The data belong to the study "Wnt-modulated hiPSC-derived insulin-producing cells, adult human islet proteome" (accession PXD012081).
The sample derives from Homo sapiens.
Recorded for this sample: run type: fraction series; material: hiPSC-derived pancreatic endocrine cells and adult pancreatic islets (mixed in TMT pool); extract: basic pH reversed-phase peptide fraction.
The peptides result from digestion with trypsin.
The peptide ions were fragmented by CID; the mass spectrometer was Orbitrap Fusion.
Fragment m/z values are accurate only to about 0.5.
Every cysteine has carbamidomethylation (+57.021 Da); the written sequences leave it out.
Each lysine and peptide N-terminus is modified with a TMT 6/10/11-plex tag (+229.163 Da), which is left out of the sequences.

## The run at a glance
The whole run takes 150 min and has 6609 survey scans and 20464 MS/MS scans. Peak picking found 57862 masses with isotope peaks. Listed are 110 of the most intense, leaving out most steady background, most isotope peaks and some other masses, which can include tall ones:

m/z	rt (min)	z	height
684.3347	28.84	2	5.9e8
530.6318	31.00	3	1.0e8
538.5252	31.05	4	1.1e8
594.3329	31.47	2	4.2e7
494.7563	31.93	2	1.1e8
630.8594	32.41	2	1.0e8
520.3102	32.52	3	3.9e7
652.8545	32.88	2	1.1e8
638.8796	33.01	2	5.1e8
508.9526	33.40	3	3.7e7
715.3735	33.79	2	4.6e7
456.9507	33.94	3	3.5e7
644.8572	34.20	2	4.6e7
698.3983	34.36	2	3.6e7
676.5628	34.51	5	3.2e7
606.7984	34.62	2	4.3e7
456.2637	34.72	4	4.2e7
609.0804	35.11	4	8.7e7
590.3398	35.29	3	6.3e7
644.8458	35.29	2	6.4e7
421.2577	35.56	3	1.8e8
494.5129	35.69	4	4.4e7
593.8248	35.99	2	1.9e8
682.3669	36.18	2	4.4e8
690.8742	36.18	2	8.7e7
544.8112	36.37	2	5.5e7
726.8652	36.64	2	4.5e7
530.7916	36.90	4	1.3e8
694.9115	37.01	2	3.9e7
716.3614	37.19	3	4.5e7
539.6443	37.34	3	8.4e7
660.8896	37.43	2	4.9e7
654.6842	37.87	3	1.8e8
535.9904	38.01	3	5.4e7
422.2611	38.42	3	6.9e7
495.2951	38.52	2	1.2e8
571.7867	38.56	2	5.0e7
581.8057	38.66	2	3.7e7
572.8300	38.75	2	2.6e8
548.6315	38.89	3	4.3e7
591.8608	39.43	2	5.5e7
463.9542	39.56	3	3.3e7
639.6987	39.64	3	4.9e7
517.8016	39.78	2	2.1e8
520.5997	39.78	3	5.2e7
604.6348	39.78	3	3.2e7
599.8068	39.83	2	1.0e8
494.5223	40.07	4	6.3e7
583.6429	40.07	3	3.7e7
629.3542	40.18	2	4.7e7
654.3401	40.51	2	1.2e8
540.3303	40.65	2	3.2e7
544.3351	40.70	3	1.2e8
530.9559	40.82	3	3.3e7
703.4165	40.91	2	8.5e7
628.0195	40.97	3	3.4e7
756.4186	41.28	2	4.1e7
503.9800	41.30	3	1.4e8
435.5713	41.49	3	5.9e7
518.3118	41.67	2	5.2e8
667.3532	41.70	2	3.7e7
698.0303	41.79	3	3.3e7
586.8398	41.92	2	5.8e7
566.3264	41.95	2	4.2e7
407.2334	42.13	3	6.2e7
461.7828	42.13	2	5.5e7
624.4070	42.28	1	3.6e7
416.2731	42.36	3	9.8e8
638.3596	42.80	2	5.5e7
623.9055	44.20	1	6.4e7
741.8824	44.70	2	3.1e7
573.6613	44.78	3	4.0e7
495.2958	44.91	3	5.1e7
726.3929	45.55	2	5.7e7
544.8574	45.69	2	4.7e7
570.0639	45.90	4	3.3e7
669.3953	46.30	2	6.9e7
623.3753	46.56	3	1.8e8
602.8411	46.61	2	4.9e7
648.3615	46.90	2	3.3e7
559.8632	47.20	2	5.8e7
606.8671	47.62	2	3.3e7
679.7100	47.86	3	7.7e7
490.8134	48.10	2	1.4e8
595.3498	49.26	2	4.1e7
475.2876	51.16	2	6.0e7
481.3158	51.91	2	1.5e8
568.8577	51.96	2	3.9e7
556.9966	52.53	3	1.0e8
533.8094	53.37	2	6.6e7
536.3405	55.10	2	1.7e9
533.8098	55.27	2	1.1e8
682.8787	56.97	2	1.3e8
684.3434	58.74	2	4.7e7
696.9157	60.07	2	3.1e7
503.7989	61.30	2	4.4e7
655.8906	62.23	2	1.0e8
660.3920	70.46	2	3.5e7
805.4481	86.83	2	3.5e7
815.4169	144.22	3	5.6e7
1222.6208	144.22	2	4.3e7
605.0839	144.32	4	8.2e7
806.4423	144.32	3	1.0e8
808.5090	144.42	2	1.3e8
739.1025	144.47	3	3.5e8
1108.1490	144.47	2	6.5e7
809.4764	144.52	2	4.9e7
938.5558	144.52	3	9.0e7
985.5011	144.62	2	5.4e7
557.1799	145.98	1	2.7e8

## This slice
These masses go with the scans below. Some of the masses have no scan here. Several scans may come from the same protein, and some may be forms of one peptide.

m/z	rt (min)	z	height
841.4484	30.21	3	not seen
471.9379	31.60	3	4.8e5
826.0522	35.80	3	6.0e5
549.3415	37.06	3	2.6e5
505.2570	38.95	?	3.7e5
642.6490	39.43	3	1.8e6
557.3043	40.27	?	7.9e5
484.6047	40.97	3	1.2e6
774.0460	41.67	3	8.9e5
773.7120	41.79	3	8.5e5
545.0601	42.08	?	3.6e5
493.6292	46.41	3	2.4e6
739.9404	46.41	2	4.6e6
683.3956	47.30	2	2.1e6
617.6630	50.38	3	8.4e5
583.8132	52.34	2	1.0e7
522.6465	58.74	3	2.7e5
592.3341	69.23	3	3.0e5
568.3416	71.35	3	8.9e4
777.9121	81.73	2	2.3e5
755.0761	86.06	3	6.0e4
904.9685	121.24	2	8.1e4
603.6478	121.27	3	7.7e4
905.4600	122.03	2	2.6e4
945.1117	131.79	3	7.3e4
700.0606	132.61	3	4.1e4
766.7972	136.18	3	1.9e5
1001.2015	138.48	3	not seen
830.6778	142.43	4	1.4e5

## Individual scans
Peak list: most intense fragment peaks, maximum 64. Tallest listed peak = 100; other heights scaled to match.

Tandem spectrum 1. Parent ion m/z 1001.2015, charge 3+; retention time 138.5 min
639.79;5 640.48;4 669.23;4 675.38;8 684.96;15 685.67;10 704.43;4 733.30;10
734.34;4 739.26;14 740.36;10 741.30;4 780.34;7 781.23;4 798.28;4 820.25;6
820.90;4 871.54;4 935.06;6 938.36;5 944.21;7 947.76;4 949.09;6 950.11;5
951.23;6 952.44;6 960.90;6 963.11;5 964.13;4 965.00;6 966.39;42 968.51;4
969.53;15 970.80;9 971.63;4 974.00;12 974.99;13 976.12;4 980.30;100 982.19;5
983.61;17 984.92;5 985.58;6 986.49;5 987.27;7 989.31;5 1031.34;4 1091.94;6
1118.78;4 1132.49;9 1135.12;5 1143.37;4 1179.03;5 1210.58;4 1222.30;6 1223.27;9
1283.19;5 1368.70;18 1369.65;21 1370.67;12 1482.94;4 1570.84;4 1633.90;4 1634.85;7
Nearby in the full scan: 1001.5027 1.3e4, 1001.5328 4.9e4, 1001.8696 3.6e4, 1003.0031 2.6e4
Call: M[+15.9949]QYAPNTQVEILPQGHESPIFK
ID confidence: fairly high
Alternatives: n/a
From: Macrophage-capping protein (CAPG, P40121)
Explained peaks: 684.96: y10²⁺ or y16³⁺, 733.30: y4, 734.34: y4 M+1, 739.26: b4, 1132.49: y18²⁺, 1135.12: b18²⁺, 1368.70: y10, 1633.90: b12

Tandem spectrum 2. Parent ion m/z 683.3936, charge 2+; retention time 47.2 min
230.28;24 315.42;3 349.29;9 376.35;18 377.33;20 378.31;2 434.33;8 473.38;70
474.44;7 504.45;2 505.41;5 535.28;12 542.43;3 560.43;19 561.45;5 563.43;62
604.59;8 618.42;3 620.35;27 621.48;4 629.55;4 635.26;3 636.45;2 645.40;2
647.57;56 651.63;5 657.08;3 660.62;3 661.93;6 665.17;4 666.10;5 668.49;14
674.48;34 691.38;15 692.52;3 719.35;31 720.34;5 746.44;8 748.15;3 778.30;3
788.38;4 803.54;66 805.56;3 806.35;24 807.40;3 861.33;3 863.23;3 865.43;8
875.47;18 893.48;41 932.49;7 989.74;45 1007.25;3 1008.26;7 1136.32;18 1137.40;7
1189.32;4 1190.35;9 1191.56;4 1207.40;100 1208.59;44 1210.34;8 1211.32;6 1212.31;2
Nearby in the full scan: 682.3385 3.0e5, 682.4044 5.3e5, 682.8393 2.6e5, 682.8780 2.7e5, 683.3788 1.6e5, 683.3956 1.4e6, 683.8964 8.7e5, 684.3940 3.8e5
Call: FGEGVSSPK
ID confidence: high
Alternatives: n/a
From: Neurosecretory protein VGF (VGF, O15240)
Explained peaks: 349.29: a1, 376.35: y1, 377.33: b1, 378.31: b1 M+1, 434.33: b2, 473.38: y2, 474.44: y2 M+1, 535.28: a3, 542.43: y3-H2O, 560.43: y3, 561.45: y3 M+1, 563.43: b3, 620.35: b4, 621.48: b4 M+1, 647.57: y4, 674.48: p-H2O²⁺, 691.38: a5, 719.35: b5, 720.34: b5 M+1, 746.44: y5, 788.38: b6-H2O, 803.54: y6, 806.35: b6, 807.40: b6 M+1, 865.43: a7, 875.47: b7-H2O, 893.48: b7, 989.74: y8

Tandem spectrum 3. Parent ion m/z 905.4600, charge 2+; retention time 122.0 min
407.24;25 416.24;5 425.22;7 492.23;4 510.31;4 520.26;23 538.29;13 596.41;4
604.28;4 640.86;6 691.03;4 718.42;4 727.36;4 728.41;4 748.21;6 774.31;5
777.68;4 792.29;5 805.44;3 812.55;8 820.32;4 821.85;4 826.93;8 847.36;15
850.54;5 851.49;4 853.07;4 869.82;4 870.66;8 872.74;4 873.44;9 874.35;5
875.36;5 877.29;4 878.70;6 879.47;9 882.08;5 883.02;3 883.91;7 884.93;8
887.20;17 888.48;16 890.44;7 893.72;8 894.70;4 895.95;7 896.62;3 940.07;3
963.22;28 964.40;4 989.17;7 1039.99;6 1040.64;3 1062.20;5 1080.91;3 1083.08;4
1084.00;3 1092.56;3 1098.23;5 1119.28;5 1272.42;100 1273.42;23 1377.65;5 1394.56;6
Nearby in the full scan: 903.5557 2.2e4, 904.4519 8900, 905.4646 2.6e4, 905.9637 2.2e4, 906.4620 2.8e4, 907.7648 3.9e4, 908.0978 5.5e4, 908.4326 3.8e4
Call: ADQ[+0.9840]FEYVMYGK
ID confidence: very low
Alternatives: n/a
From: DNA-directed RNA polymerases I, II, and III subunit RPABC3 (POLR2H, P52434), if the peptide is right
Explained peaks: 596.41: y3, 727.36: y4, 1394.56: y9

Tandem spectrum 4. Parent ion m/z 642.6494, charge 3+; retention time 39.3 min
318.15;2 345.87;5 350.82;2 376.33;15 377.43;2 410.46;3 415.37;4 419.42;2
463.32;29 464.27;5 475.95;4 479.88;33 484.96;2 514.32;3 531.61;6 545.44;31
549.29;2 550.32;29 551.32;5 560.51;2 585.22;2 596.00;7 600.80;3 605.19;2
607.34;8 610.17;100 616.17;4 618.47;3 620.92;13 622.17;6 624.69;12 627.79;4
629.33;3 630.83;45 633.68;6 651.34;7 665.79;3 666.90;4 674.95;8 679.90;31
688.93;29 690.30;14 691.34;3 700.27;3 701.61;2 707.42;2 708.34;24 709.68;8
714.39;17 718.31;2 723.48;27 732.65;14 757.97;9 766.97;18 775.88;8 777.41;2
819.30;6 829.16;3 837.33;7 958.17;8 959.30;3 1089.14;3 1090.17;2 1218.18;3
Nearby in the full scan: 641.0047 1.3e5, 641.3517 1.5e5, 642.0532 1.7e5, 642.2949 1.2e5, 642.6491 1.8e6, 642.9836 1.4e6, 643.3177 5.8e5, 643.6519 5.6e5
Call: FHADEEMEGTSSK
ID confidence: high
Alternatives: n/a
From: Phosphatidylinositol 3,4,5-trisphosphate-dependent Rac exchanger 1 protein (PREX1, Q8TCU6)
Explained peaks: 350.82: b4²⁺, 376.33: y1, 377.43: y1 M+1, 415.37: b5²⁺, 463.32: y2, 464.27: y2 M+1, 479.88: b6²⁺, 484.96: y7²⁺, 514.32: b2, 545.44: b7²⁺, 550.32: y3, 551.32: y3 M+1, 585.22: b3, 610.17: b8²⁺, 651.34: y4, 679.90: b10-H2O²⁺, 688.93: b10²⁺, 690.30: y5-H2O, 700.27: b4, 708.34: y5, 723.48: b11-H2O²⁺, 732.65: b11²⁺, 766.97: b12-H2O²⁺ or y12-NH3²⁺, 837.33: y6

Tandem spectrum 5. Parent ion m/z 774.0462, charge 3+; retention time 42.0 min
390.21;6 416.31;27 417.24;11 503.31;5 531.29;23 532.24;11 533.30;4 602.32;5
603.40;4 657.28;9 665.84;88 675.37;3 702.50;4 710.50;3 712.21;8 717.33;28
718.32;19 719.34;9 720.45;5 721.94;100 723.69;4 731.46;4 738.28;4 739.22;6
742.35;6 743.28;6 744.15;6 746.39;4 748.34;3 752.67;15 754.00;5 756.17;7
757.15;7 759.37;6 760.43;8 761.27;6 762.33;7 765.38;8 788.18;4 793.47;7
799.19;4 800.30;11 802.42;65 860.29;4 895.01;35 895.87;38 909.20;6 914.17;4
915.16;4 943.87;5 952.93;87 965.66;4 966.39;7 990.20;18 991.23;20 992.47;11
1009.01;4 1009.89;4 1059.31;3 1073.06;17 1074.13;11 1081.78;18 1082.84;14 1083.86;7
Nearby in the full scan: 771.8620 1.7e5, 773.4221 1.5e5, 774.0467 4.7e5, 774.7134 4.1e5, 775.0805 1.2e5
Call: CLVDASDTSQGRGPDDLQR with an M+1 precursor
ID confidence: medium
Alternatives: CLVDASDTSQ[+0.9840]GRGPDDLQR (very low)
From: NAD(+) hydrolase SARM1 (SARM1, Q6SZW1)
Explained peaks for the first candidate: 390.21: b1, 416.31: y3, 503.31: b2, 531.29: y4, 532.24: y4 M+1, 602.32: b3, 717.33: b4, 743.28: y6, 800.30: y7, 895.01: b15²⁺, 952.93: b16²⁺, 965.66: y18²⁺, 990.20: b7, 1009.01: b17²⁺, 1073.06: b18²⁺

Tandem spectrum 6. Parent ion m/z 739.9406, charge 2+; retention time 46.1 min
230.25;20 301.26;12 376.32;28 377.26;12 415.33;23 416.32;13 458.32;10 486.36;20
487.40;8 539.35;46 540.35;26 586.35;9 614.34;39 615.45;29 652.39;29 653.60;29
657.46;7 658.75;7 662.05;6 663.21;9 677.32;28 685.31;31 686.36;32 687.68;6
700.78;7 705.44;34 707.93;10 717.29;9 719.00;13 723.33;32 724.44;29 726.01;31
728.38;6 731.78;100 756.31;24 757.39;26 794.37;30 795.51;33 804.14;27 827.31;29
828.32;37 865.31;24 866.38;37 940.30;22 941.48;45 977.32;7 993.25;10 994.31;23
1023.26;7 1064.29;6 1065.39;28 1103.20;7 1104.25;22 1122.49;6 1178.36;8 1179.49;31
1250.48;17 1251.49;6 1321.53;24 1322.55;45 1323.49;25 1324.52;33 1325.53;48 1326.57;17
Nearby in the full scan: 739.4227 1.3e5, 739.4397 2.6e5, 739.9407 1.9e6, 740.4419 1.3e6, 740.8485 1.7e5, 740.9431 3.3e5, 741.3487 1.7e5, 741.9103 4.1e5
Call: ANAQAAALYK
ID confidence: high
Alternatives: n/a
From: Macrophage-capping protein (CAPG, P40121)
Explained peaks: 301.26: b1, 376.32: y1, 415.33: b2, 458.32: a3, 486.36: b3, 487.40: b3 M+1, 539.35: y2, 586.35: a4, 614.34: b4, 652.39: y3, 657.46: a5, 685.31: b5, 705.44: y4-H2O, 723.33: y4, 728.38: a6, 731.78: p-NH3²⁺, 756.31: b6, 794.37: y5, 827.31: b7, 865.31: y6, 940.30: b8

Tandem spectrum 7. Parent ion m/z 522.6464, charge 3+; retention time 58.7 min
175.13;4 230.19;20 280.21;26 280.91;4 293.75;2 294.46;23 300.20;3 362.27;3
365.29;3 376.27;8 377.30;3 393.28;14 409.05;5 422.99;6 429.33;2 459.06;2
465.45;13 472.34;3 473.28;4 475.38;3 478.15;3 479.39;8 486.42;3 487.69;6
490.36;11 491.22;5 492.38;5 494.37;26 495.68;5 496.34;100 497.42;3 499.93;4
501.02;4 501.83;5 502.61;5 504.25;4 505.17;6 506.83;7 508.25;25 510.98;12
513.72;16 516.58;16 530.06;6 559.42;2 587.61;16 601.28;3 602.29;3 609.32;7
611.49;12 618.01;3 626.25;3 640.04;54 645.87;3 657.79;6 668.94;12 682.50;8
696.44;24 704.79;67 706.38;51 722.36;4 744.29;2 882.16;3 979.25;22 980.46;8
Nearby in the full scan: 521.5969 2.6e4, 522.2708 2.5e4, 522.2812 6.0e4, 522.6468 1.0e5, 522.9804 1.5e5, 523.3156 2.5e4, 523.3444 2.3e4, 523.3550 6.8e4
Call: KPCITYGLR
ID confidence: high
Alternatives: n/a
From: Cytosolic non-specific dipeptidase (CNDP2, Q96KP4)
Explained peaks: 175.13: y1, 294.46: b1²⁺, 479.39: b4²⁺, 490.36: y8²⁺, 508.25: y4, 516.58: p-H2O³⁺, 559.42: a1, 587.61: b1, 609.32: y5, 611.49: b6²⁺, 640.04: b7²⁺, 696.44: b8²⁺, 722.36: y6, 979.25: y8

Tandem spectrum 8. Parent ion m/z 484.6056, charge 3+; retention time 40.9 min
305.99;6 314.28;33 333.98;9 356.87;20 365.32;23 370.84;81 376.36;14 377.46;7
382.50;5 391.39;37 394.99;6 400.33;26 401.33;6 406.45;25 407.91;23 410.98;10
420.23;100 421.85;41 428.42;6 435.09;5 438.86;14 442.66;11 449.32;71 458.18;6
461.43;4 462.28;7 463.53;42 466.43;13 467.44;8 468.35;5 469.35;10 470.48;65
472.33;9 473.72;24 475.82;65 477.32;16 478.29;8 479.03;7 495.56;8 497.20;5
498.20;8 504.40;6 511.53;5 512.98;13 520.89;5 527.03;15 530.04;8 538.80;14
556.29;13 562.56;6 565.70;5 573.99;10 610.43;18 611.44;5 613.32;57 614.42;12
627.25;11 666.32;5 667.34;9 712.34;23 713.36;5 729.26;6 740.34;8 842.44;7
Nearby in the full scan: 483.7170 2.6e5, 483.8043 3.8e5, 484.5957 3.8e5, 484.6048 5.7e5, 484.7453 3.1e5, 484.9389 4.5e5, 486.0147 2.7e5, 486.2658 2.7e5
Call: MHELVGGVPQR
ID confidence: high
Alternatives: n/a
From: Protein FAM151A (FAM151A, Q8WW52)
Explained peaks: 314.28: b3²⁺, 356.87: y7²⁺, 370.84: b4²⁺, 400.33: y3, 401.33: y3 M+1, 420.23: b5²⁺, 477.32: b7²⁺, 498.20: b2, 527.03: b8²⁺, 556.29: y5, 613.32: y6, 614.42: y6 M+1, 627.25: b3, 712.34: y7, 713.36: y7 M+1, 740.34: b4

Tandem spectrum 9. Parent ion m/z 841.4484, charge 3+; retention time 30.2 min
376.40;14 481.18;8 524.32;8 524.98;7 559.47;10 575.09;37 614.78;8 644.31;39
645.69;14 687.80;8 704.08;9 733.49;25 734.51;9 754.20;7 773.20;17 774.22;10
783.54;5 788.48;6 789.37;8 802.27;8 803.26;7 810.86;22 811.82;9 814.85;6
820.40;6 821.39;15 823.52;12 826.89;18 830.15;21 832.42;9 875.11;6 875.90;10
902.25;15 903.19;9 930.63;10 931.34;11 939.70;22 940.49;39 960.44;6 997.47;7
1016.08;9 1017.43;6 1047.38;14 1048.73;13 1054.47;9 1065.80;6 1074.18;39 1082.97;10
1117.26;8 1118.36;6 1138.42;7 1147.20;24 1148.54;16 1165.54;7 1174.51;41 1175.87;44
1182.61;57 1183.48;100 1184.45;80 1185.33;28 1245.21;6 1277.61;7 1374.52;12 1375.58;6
Call: GQNDEENTQETSQVKK
ID confidence: high
Alternatives: n/a
From: ADP-ribose glycohydrolase MACROD2 (MACROD2, A1Z1Q3)
Explained peaks: 524.32: y5²⁺, 559.47: b8²⁺, 575.09: y6²⁺, 644.31: b4, 687.80: b10²⁺, 733.49: y2, 734.51: y2 M+1, 754.20: y9²⁺, 773.20: b5, 774.22: b5 M+1, 810.86: y10²⁺, 832.42: y3, 875.90: y11²⁺, 902.25: b6, 903.19: b6 M+1, 940.49: y12²⁺, 960.44: y4, 997.47: y13²⁺, 1047.38: y5, 1054.47: y14²⁺, 1074.18: b15²⁺, 1117.26: b8, 1148.54: y6, 1277.61: y7, 1374.52: b10, 1375.58: b10 M+1

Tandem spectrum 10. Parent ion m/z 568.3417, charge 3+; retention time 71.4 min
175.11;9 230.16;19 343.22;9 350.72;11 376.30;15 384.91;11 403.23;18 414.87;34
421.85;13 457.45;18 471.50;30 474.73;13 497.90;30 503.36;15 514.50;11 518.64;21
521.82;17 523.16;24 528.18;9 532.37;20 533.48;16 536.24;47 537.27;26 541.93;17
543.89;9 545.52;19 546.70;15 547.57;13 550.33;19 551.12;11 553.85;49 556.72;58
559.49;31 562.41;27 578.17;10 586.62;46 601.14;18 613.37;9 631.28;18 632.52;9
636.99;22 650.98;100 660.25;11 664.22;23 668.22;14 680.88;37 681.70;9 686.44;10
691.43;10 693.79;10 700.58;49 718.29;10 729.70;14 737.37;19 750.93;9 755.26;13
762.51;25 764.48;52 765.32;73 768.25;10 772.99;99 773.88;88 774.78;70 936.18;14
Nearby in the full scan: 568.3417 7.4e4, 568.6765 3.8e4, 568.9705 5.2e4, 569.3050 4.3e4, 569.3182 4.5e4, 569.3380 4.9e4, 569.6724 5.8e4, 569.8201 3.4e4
Call: IKQITEEVER
ID confidence: high
Alternatives: n/a
From: Mitofusin-2 (MFN2, O95140)
Explained peaks: 175.11: y1, 343.22: b1, 403.23: y3, 414.87: b3²⁺, 471.50: b4²⁺, 532.37: y4, 586.62: b6²⁺, 650.98: b7²⁺, 680.88: y9²⁺, 700.58: b2 or b8²⁺, 762.51: y6, 765.32: b9²⁺

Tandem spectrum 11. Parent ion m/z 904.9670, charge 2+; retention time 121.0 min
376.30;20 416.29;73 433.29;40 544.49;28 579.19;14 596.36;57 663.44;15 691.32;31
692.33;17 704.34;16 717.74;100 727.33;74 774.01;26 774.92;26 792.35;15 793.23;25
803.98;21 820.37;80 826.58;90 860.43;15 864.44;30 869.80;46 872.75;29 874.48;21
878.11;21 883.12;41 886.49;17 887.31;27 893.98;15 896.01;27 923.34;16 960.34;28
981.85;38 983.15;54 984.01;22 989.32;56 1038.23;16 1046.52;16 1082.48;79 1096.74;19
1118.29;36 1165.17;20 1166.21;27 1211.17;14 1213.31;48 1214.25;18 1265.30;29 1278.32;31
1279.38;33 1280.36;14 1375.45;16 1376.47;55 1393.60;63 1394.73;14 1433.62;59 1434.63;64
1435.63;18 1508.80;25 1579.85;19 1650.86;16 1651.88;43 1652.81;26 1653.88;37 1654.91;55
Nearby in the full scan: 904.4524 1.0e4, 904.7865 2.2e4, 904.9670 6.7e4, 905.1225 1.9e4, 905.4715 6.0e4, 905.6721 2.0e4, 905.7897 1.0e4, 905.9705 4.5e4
Call: ADQFEYVMYGK
ID confidence: high
Alternatives: n/a
From: DNA-directed RNA polymerases I, II, and III subunit RPABC3 (POLR2H, P52434)
Explained peaks: 376.30: y1, 416.29: b2, 433.29: y2, 544.49: b3, 579.19: y3-NH3, 596.36: y3, 663.44: a4, 691.32: b4, 692.33: b4 M+1, 727.33: y4, 792.35: a5, 820.37: b5, 826.58: y5, 896.01: p-H2O²⁺, 989.32: y6, 1082.48: b7, 1118.29: y7, 1213.31: b8, 1214.25: b8 M+1, 1376.47: b9, 1393.60: y9, 1394.73: y9 M+1, 1433.62: b10, 1434.63: b10 M+1, 1508.80: y10

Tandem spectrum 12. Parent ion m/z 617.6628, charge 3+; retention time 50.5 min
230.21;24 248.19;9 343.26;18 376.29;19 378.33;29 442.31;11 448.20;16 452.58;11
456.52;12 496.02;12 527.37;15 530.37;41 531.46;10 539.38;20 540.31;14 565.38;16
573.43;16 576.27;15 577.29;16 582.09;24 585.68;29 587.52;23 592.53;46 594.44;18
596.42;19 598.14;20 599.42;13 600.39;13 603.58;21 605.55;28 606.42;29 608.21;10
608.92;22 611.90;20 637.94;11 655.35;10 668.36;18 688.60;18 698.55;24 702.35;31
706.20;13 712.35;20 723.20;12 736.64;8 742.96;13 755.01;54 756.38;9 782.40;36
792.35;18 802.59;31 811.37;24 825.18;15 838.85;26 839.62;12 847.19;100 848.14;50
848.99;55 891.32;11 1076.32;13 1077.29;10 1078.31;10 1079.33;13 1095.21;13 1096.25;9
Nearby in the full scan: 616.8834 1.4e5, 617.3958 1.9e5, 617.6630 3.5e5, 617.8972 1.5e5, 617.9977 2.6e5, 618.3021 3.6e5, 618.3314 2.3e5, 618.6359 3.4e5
Call: LIAAGGYNREECLR
ID confidence: high
Alternatives: n/a
From: Influenza virus NS1A-binding protein (IVNS1ABP, Q9Y6Y0)
Explained peaks: 343.26: b1, 448.20: y3, 456.52: b2, 527.37: b3, 573.43: b9²⁺, 577.29: y4, 611.90: p-H2O³⁺, 637.94: b10²⁺, 655.35: b5, 698.55: y12²⁺, 702.35: b11²⁺, 706.20: y5, 712.35: b6, 755.01: y13²⁺, 782.40: b12²⁺, 838.85: b13²⁺

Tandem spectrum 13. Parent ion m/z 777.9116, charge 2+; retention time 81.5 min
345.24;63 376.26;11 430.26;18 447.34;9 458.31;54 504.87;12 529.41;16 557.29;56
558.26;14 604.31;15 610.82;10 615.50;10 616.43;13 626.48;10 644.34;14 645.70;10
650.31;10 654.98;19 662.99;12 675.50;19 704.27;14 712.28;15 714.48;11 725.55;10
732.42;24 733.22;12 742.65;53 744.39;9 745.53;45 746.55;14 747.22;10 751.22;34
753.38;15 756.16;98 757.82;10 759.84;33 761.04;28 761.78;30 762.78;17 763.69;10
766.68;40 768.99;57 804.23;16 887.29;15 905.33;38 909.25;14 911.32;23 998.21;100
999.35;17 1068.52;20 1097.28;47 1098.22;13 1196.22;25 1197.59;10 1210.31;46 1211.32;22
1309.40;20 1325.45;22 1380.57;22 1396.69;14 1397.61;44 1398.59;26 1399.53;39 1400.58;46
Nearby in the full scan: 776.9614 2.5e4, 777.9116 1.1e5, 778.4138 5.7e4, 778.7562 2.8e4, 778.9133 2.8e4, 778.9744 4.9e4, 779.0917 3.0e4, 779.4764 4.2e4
Call: DLVSCTYQLAR
ID confidence: high
Alternatives: n/a
From: Fibroblast growth factor receptor 2 (FGFR2, P21802)
Explained peaks: 345.24: b1, 376.26: y6²⁺, 430.26: a2, 458.31: b2, 557.29: b3, 558.26: b3 M+1, 644.34: b4, 650.31: y5, 751.22: y6, 768.99: p-H2O²⁺, 804.23: b5, 887.29: b6-H2O, 905.33: b6, 911.32: y7, 998.21: y8, 999.35: y8 M+1, 1068.52: b7, 1097.28: y9, 1098.22: y9 M+1, 1210.31: y10, 1211.32: y10 M+1, 1309.40: b9, 1380.57: b10

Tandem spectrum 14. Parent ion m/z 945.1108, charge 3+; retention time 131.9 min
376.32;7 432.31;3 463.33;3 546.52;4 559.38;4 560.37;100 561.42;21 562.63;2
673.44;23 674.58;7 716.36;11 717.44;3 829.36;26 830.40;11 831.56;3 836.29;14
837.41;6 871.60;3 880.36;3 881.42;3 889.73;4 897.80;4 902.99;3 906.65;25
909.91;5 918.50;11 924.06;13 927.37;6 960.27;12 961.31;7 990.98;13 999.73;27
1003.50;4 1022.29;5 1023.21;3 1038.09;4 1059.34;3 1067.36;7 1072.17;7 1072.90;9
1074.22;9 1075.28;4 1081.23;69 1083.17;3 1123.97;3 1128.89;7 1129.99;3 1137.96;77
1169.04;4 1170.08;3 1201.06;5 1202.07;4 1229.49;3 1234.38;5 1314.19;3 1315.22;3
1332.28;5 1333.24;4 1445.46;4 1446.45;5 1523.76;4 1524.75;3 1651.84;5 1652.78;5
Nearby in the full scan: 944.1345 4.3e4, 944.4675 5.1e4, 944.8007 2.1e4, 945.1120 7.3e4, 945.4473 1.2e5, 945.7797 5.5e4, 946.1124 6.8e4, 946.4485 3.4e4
Call: MANGLIMNCCEQCGEYLPSK
ID confidence: high
Alternatives: n/a
From: Zinc finger MYM-type protein 2 (ZMYM2, Q9UBW7)
Explained peaks: 376.32: y1, 432.31: b2, 463.33: y2, 560.37: y3, 561.42: y3 M+1, 673.44: y4, 674.58: y4 M+1, 716.36: b5, 717.44: b5 M+1, 829.36: b6, 830.40: b6 M+1, 836.29: y5, 837.41: y5 M+1, 880.36: y12²⁺, 906.65: b13²⁺, 960.27: b7, 961.31: b7 M+1, 999.73: b15²⁺, 1059.34: y15²⁺, 1074.22: b8, 1075.28: b8 M+1, 1081.23: b16²⁺, 1137.96: b17²⁺, 1229.49: b19²⁺, 1234.38: b9, 1523.76: b11, 1524.75: b11 M+1, 1651.84: b12, 1652.78: b12 M+1

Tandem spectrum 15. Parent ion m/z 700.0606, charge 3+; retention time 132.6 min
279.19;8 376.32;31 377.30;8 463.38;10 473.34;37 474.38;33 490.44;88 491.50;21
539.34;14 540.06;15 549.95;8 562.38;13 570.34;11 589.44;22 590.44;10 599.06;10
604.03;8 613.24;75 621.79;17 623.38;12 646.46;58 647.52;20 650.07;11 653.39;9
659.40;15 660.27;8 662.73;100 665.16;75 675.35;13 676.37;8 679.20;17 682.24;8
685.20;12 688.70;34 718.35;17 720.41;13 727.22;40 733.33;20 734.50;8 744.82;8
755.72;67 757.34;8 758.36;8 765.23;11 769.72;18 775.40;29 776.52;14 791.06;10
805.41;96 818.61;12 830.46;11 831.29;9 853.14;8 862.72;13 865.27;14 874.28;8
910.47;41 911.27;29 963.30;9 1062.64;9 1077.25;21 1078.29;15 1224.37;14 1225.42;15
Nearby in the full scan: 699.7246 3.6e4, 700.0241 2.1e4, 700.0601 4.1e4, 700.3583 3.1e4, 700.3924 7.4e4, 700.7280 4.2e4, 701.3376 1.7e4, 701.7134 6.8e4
Call: LGAVYTEGGFVEGVNK
ID confidence: high
Alternatives: n/a
From: Bile salt-activated lipase (CEL, P19835)
Explained peaks: 376.32: y1, 377.30: y1 M+1, 490.44: y2, 491.50: y2 M+1, 539.34: b9²⁺, 540.06: y8²⁺, 570.34: b4, 589.44: y3, 590.44: y3 M+1, 604.03: b10-H2O²⁺, 613.24: b10²⁺, 646.46: y4, 647.52: y4 M+1, 653.39: b11-H2O²⁺, 662.73: b11²⁺, 727.22: b12²⁺, 733.33: b5, 734.50: b5 M+1, 755.72: b13²⁺, 765.23: y12²⁺, 775.40: y5, 776.52: y5 M+1, 805.41: b14²⁺, 853.14: b15-H2O²⁺

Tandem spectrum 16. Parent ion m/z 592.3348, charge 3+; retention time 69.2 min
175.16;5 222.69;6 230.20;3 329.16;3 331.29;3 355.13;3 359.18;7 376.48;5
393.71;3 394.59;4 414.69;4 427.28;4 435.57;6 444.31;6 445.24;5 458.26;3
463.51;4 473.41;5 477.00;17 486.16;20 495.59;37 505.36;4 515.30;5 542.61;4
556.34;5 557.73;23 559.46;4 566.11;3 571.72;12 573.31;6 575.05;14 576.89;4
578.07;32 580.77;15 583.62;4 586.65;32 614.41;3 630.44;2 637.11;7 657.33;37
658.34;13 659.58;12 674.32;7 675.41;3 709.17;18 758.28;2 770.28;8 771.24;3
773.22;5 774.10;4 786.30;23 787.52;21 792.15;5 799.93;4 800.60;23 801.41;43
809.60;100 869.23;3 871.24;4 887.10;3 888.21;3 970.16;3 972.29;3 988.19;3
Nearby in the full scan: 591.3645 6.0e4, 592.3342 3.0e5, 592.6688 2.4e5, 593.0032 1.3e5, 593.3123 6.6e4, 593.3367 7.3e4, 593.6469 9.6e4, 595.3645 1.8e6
Call: EVGAAETTLTELRR
ID confidence: high
Alternatives: n/a
From: Keratin, type I cytoskeletal 18 (KRT18, P05783) (or a close relative)
Explained peaks: 175.16: y1, 359.18: b1, 427.28: y3-NH3, 444.31: y3, 458.26: b2, 495.59: y8²⁺, 515.30: b3, 556.34: y4-NH3, 573.31: y4, 586.65: p-H2O³⁺, 657.33: b5, 658.34: b5 M+1, 674.32: y5, 675.41: y5 M+1, 709.17: y13²⁺, 786.30: b6, 801.41: b13²⁺

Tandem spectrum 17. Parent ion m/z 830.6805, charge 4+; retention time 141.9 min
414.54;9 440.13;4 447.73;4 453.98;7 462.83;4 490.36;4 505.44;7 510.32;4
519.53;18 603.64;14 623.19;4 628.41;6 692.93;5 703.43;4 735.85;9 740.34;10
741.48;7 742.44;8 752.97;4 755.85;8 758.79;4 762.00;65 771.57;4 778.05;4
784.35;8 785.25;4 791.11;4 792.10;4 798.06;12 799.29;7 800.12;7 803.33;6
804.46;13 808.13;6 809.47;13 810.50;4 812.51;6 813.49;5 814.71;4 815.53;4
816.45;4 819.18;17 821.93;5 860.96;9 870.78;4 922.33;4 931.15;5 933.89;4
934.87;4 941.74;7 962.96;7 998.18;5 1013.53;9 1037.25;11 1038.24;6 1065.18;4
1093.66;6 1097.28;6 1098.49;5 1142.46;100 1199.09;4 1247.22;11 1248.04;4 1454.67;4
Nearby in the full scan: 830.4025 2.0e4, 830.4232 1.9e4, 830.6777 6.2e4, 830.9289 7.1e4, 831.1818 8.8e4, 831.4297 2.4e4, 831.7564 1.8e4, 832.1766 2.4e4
Call: EMLHSPLPCTGGKPSGDTPDVFISYR
ID confidence: high
Alternatives: n/a
From: NAD(+) hydrolase SARM1 (SARM1, Q6SZW1)
Explained peaks: 414.54: b5²⁺, 519.53: b7²⁺, 735.85: b17-H2O³⁺, 740.34: b4, 762.00: y19³⁺, 784.35: y6, 785.25: y6 M+1, 809.47: b5-H2O, 810.50: b5-H2O M+1, 860.96: y22³⁺, 933.89: b13²⁺, 962.96: y16²⁺, 1013.53: y17²⁺, 1037.25: b7, 1038.24: b7 M+1, 1093.66: y18²⁺, 1142.46: y19²⁺, 1247.22: y21²⁺

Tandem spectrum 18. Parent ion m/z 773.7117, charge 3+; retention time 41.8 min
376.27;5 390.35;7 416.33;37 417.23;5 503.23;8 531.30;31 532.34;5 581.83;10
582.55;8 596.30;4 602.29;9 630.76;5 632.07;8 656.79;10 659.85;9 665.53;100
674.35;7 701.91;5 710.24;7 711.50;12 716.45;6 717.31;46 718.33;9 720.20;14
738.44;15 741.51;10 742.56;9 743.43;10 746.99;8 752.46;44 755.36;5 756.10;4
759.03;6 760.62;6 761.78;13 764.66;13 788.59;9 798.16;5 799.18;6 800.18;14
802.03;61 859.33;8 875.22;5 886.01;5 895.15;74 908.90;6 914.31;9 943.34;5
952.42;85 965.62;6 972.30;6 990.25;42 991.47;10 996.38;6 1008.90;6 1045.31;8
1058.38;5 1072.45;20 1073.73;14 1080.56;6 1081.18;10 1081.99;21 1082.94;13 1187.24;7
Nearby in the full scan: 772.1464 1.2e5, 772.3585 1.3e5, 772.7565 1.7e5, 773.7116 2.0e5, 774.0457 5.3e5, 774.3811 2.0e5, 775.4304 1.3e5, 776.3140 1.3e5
Call: CLVDASDTSQGRGPDDLQR
ID confidence: high
Alternatives: n/a
From: NAD(+) hydrolase SARM1 (SARM1, Q6SZW1)
Explained peaks: 390.35: b1, 416.33: y3, 417.23: y3 M+1, 503.23: b2, 531.30: y4, 532.34: y4 M+1, 602.29: b3, 665.53: y12²⁺, 717.31: b4, 718.33: b4 M+1, 743.43: y6, 788.59: b5 or b13²⁺, 800.18: y7, 802.03: y15²⁺, 859.33: y16²⁺, 895.15: b15²⁺, 908.90: y17²⁺, 952.42: b16²⁺, 965.62: y18²⁺, 990.25: b7, 1008.90: b17²⁺

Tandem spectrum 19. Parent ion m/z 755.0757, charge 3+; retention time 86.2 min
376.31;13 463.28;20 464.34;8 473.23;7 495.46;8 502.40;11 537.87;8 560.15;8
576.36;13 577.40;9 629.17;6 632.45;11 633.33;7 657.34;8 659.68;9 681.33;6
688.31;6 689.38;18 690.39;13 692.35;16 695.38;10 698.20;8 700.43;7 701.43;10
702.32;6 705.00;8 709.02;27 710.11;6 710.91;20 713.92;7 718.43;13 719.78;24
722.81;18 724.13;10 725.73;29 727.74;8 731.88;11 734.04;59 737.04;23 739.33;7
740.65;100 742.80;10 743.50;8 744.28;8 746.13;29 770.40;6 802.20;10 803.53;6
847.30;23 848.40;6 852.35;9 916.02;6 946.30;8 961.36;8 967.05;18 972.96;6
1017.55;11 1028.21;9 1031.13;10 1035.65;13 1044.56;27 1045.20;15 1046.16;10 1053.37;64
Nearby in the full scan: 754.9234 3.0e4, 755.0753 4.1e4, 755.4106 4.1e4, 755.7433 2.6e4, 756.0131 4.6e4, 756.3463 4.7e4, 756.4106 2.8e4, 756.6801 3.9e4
Compared with scan 16, this peptide measures about 488.22 Da heavier. Recurring here: scan 16's y8²⁺ and y13²⁺. Shifted by that mass, divided by the ion's charge: that scan's b1 to 847.30 (b6 here), b13²⁺ to 1045.20 (b18²⁺ here).
Call: TTQSAEVGAAETTLTELRR
ID confidence: fairly high
Alternatives: n/a
From: Keratin, type I cytoskeletal 18 (KRT18, P05783) (or a close relative)
Explained peaks: 495.46: y8²⁺, 537.87: b9²⁺, 560.15: y9²⁺ or b3, 657.34: y5-NH3, 659.68: y12²⁺, 688.31: b12²⁺, 701.43: b5-NH3, 709.02: y13²⁺, 718.43: b5, 770.40: y6-NH3, 847.30: b6, 848.40: b6 M+1, 852.35: y16²⁺, 967.05: y18²⁺ or b17²⁺, 1045.20: b18²⁺

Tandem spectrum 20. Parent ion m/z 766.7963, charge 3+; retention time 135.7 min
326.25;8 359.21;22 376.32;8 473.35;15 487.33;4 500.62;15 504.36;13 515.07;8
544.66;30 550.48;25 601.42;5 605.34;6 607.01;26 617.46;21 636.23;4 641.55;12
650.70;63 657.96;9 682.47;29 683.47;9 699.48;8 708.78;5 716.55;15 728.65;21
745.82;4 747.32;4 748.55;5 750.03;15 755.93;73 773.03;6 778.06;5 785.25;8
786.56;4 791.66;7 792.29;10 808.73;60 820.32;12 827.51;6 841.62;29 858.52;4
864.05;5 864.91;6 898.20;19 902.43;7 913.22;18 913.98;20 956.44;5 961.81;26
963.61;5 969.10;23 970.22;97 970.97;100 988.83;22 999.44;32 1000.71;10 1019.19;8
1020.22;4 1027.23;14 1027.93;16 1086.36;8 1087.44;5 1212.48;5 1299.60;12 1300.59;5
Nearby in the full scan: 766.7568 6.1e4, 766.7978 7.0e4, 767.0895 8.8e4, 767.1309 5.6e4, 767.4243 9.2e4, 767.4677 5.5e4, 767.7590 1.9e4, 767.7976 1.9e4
Call: RAISQSGVALSPWVIQK
ID confidence: high
Alternatives: n/a
From: Bile salt-activated lipase (CEL, P19835)
Explained peaks: 359.21: y1-NH3 or y4²⁺, 376.32: y1, 487.33: y2-NH3, 500.62: y6²⁺, 504.36: y2, 515.07: b8²⁺, 550.48: b9²⁺, 607.01: b10²⁺, 617.46: y3, 636.23: y9²⁺, 641.55: b11-H2O²⁺, 650.70: b11²⁺, 716.55: y4, 748.55: y12-H2O²⁺, 792.29: b13²⁺, 841.62: b14²⁺, 864.91: y14²⁺, 898.20: b15²⁺, 902.43: y5, 999.44: y6, 1299.60: b11, 1300.59: b11 M+1

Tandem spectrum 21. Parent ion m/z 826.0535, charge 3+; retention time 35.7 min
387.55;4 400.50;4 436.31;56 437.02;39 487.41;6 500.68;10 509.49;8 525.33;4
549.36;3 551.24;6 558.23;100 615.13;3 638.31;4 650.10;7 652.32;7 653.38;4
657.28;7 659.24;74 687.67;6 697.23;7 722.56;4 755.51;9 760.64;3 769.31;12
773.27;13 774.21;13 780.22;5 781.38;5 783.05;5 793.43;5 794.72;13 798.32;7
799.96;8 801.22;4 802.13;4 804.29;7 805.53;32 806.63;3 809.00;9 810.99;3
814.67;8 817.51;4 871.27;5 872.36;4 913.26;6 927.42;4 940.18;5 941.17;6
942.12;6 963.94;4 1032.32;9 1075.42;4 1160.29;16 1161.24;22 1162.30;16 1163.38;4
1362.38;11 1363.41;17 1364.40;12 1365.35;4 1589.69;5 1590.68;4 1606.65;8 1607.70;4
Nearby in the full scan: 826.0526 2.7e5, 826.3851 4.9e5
Call: RGVITDQN[+0.9840]SDGYCQTGTMSR
ID confidence: medium
Alternatives: RGVITDQ[+0.9840]NSDGYCQTGTMSR (very low)
From: Desmoplakin (DSP, P15924)
Explained peaks for the first candidate: 436.31: b6²⁺, 500.68: b7²⁺, 525.33: b3-NH3, 551.24: y5, 558.23: b8²⁺, 652.32: y6, 659.24: b10²⁺, 769.31: b12²⁺, 780.22: y7, 794.72: y14-H2O²⁺ or y14-NH3²⁺, 1160.29: y10, 1362.38: y12

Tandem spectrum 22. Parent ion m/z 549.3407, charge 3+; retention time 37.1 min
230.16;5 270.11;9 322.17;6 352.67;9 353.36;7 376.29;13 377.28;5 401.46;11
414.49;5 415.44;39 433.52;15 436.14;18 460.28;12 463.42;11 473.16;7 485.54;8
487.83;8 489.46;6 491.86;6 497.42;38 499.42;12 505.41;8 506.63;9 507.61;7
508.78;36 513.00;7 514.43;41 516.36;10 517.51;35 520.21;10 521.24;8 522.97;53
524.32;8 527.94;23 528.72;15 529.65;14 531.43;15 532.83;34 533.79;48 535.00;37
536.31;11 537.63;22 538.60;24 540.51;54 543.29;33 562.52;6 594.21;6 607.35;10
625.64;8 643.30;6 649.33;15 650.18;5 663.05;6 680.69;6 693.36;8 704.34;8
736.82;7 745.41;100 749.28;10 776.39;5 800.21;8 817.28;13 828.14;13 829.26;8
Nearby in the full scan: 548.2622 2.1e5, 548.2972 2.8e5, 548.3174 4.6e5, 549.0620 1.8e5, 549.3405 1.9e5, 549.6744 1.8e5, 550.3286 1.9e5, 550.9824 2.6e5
Call: KLEPASEGK
ID confidence: fairly high
Alternatives: n/a
From: Caskin-1 (CASKIN1, Q8WXD9)
Explained peaks: 376.29: y1, 415.44: b3²⁺, 433.52: y2, 499.42: b5²⁺, 562.52: y3, 607.35: b7²⁺, 649.33: y4, 650.18: y4 M+1, 817.28: y6

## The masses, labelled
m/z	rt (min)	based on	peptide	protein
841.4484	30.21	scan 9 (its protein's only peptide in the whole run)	GQNDEENTQETSQVKK	MACROD2 (rests on one peptide)
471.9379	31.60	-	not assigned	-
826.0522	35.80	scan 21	RGVITDQN[+0.9840]SDGYCQTGTMSR (site uncertain)	DSP
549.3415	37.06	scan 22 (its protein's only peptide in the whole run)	KLEPASEGK	CASKIN1 (rests on one peptide)
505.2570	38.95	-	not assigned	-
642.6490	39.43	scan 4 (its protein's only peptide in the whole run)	FHADEEMEGTSSK	PREX1 (rests on one peptide)
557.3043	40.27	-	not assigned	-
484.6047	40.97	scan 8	MHELVGGVPQR	FAM151A
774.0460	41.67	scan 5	CLVDASDTSQGRGPDDLQR with an M+1 precursor (uncertain)	SARM1
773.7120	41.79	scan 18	CLVDASDTSQGRGPDDLQR	SARM1
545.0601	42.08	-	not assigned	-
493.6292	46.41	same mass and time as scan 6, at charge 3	ANAQAAALYK	CAPG
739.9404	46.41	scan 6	ANAQAAALYK	CAPG
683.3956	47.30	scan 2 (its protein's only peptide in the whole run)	FGEGVSSPK	VGF (rests on one peptide)
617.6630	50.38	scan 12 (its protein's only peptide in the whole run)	LIAAGGYNREECLR	IVNS1ABP (rests on one peptide)
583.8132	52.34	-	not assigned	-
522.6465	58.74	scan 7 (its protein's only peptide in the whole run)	KPCITYGLR	CNDP2 (rests on one peptide)
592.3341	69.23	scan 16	EVGAAETTLTELRR	KRT18 (or a close relative)
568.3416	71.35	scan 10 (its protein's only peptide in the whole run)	IKQITEEVER	MFN2 (rests on one peptide)
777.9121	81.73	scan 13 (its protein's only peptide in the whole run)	DLVSCTYQLAR	FGFR2 (rests on one peptide)
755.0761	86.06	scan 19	TTQSAEVGAAETTLTELRR	KRT18 (or a close relative)
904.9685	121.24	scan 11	ADQFEYVMYGK	POLR2H
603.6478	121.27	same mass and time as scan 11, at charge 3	ADQFEYVMYGK	POLR2H
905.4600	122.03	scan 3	ADQ[+0.9840]FEYVMYGK (only a guess)	POLR2H, if the peptide is right
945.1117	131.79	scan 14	MANGLIMNCCEQCGEYLPSK	ZMYM2
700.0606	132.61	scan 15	LGAVYTEGGFVEGVNK	CEL
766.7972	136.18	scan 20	RAISQSGVALSPWVIQK	CEL
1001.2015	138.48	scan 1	M[+15.9949]QYAPNTQVEILPQGHESPIFK	CAPG
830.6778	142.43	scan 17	EMLHSPLPCTGGKPSGDTPDVFISYR	SARM1

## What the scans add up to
- Scans 1 and 6: 2 peptides of Macrophage-capping protein (CAPG, P40121). These scans cover residues 244-253 and 320-341 of its 348 residues.
- Scans 5, 17 and 18: 2 peptides of NAD(+) hydrolase SARM1 (SARM1, Q6SZW1). These scans cover residues 311-329 and 544-569 of its 724 residues.
- Scans 15 and 20: 2 peptides of Bile salt-activated lipase (CEL, P19835). These scans cover residues 23-38 and 235-251 of its 753 residues.
- Scans 16 and 19: 2 peptides of Keratin, type I cytoskeletal 18 (KRT18, P05783). These scans cover residues 283-301 of its 430 residues.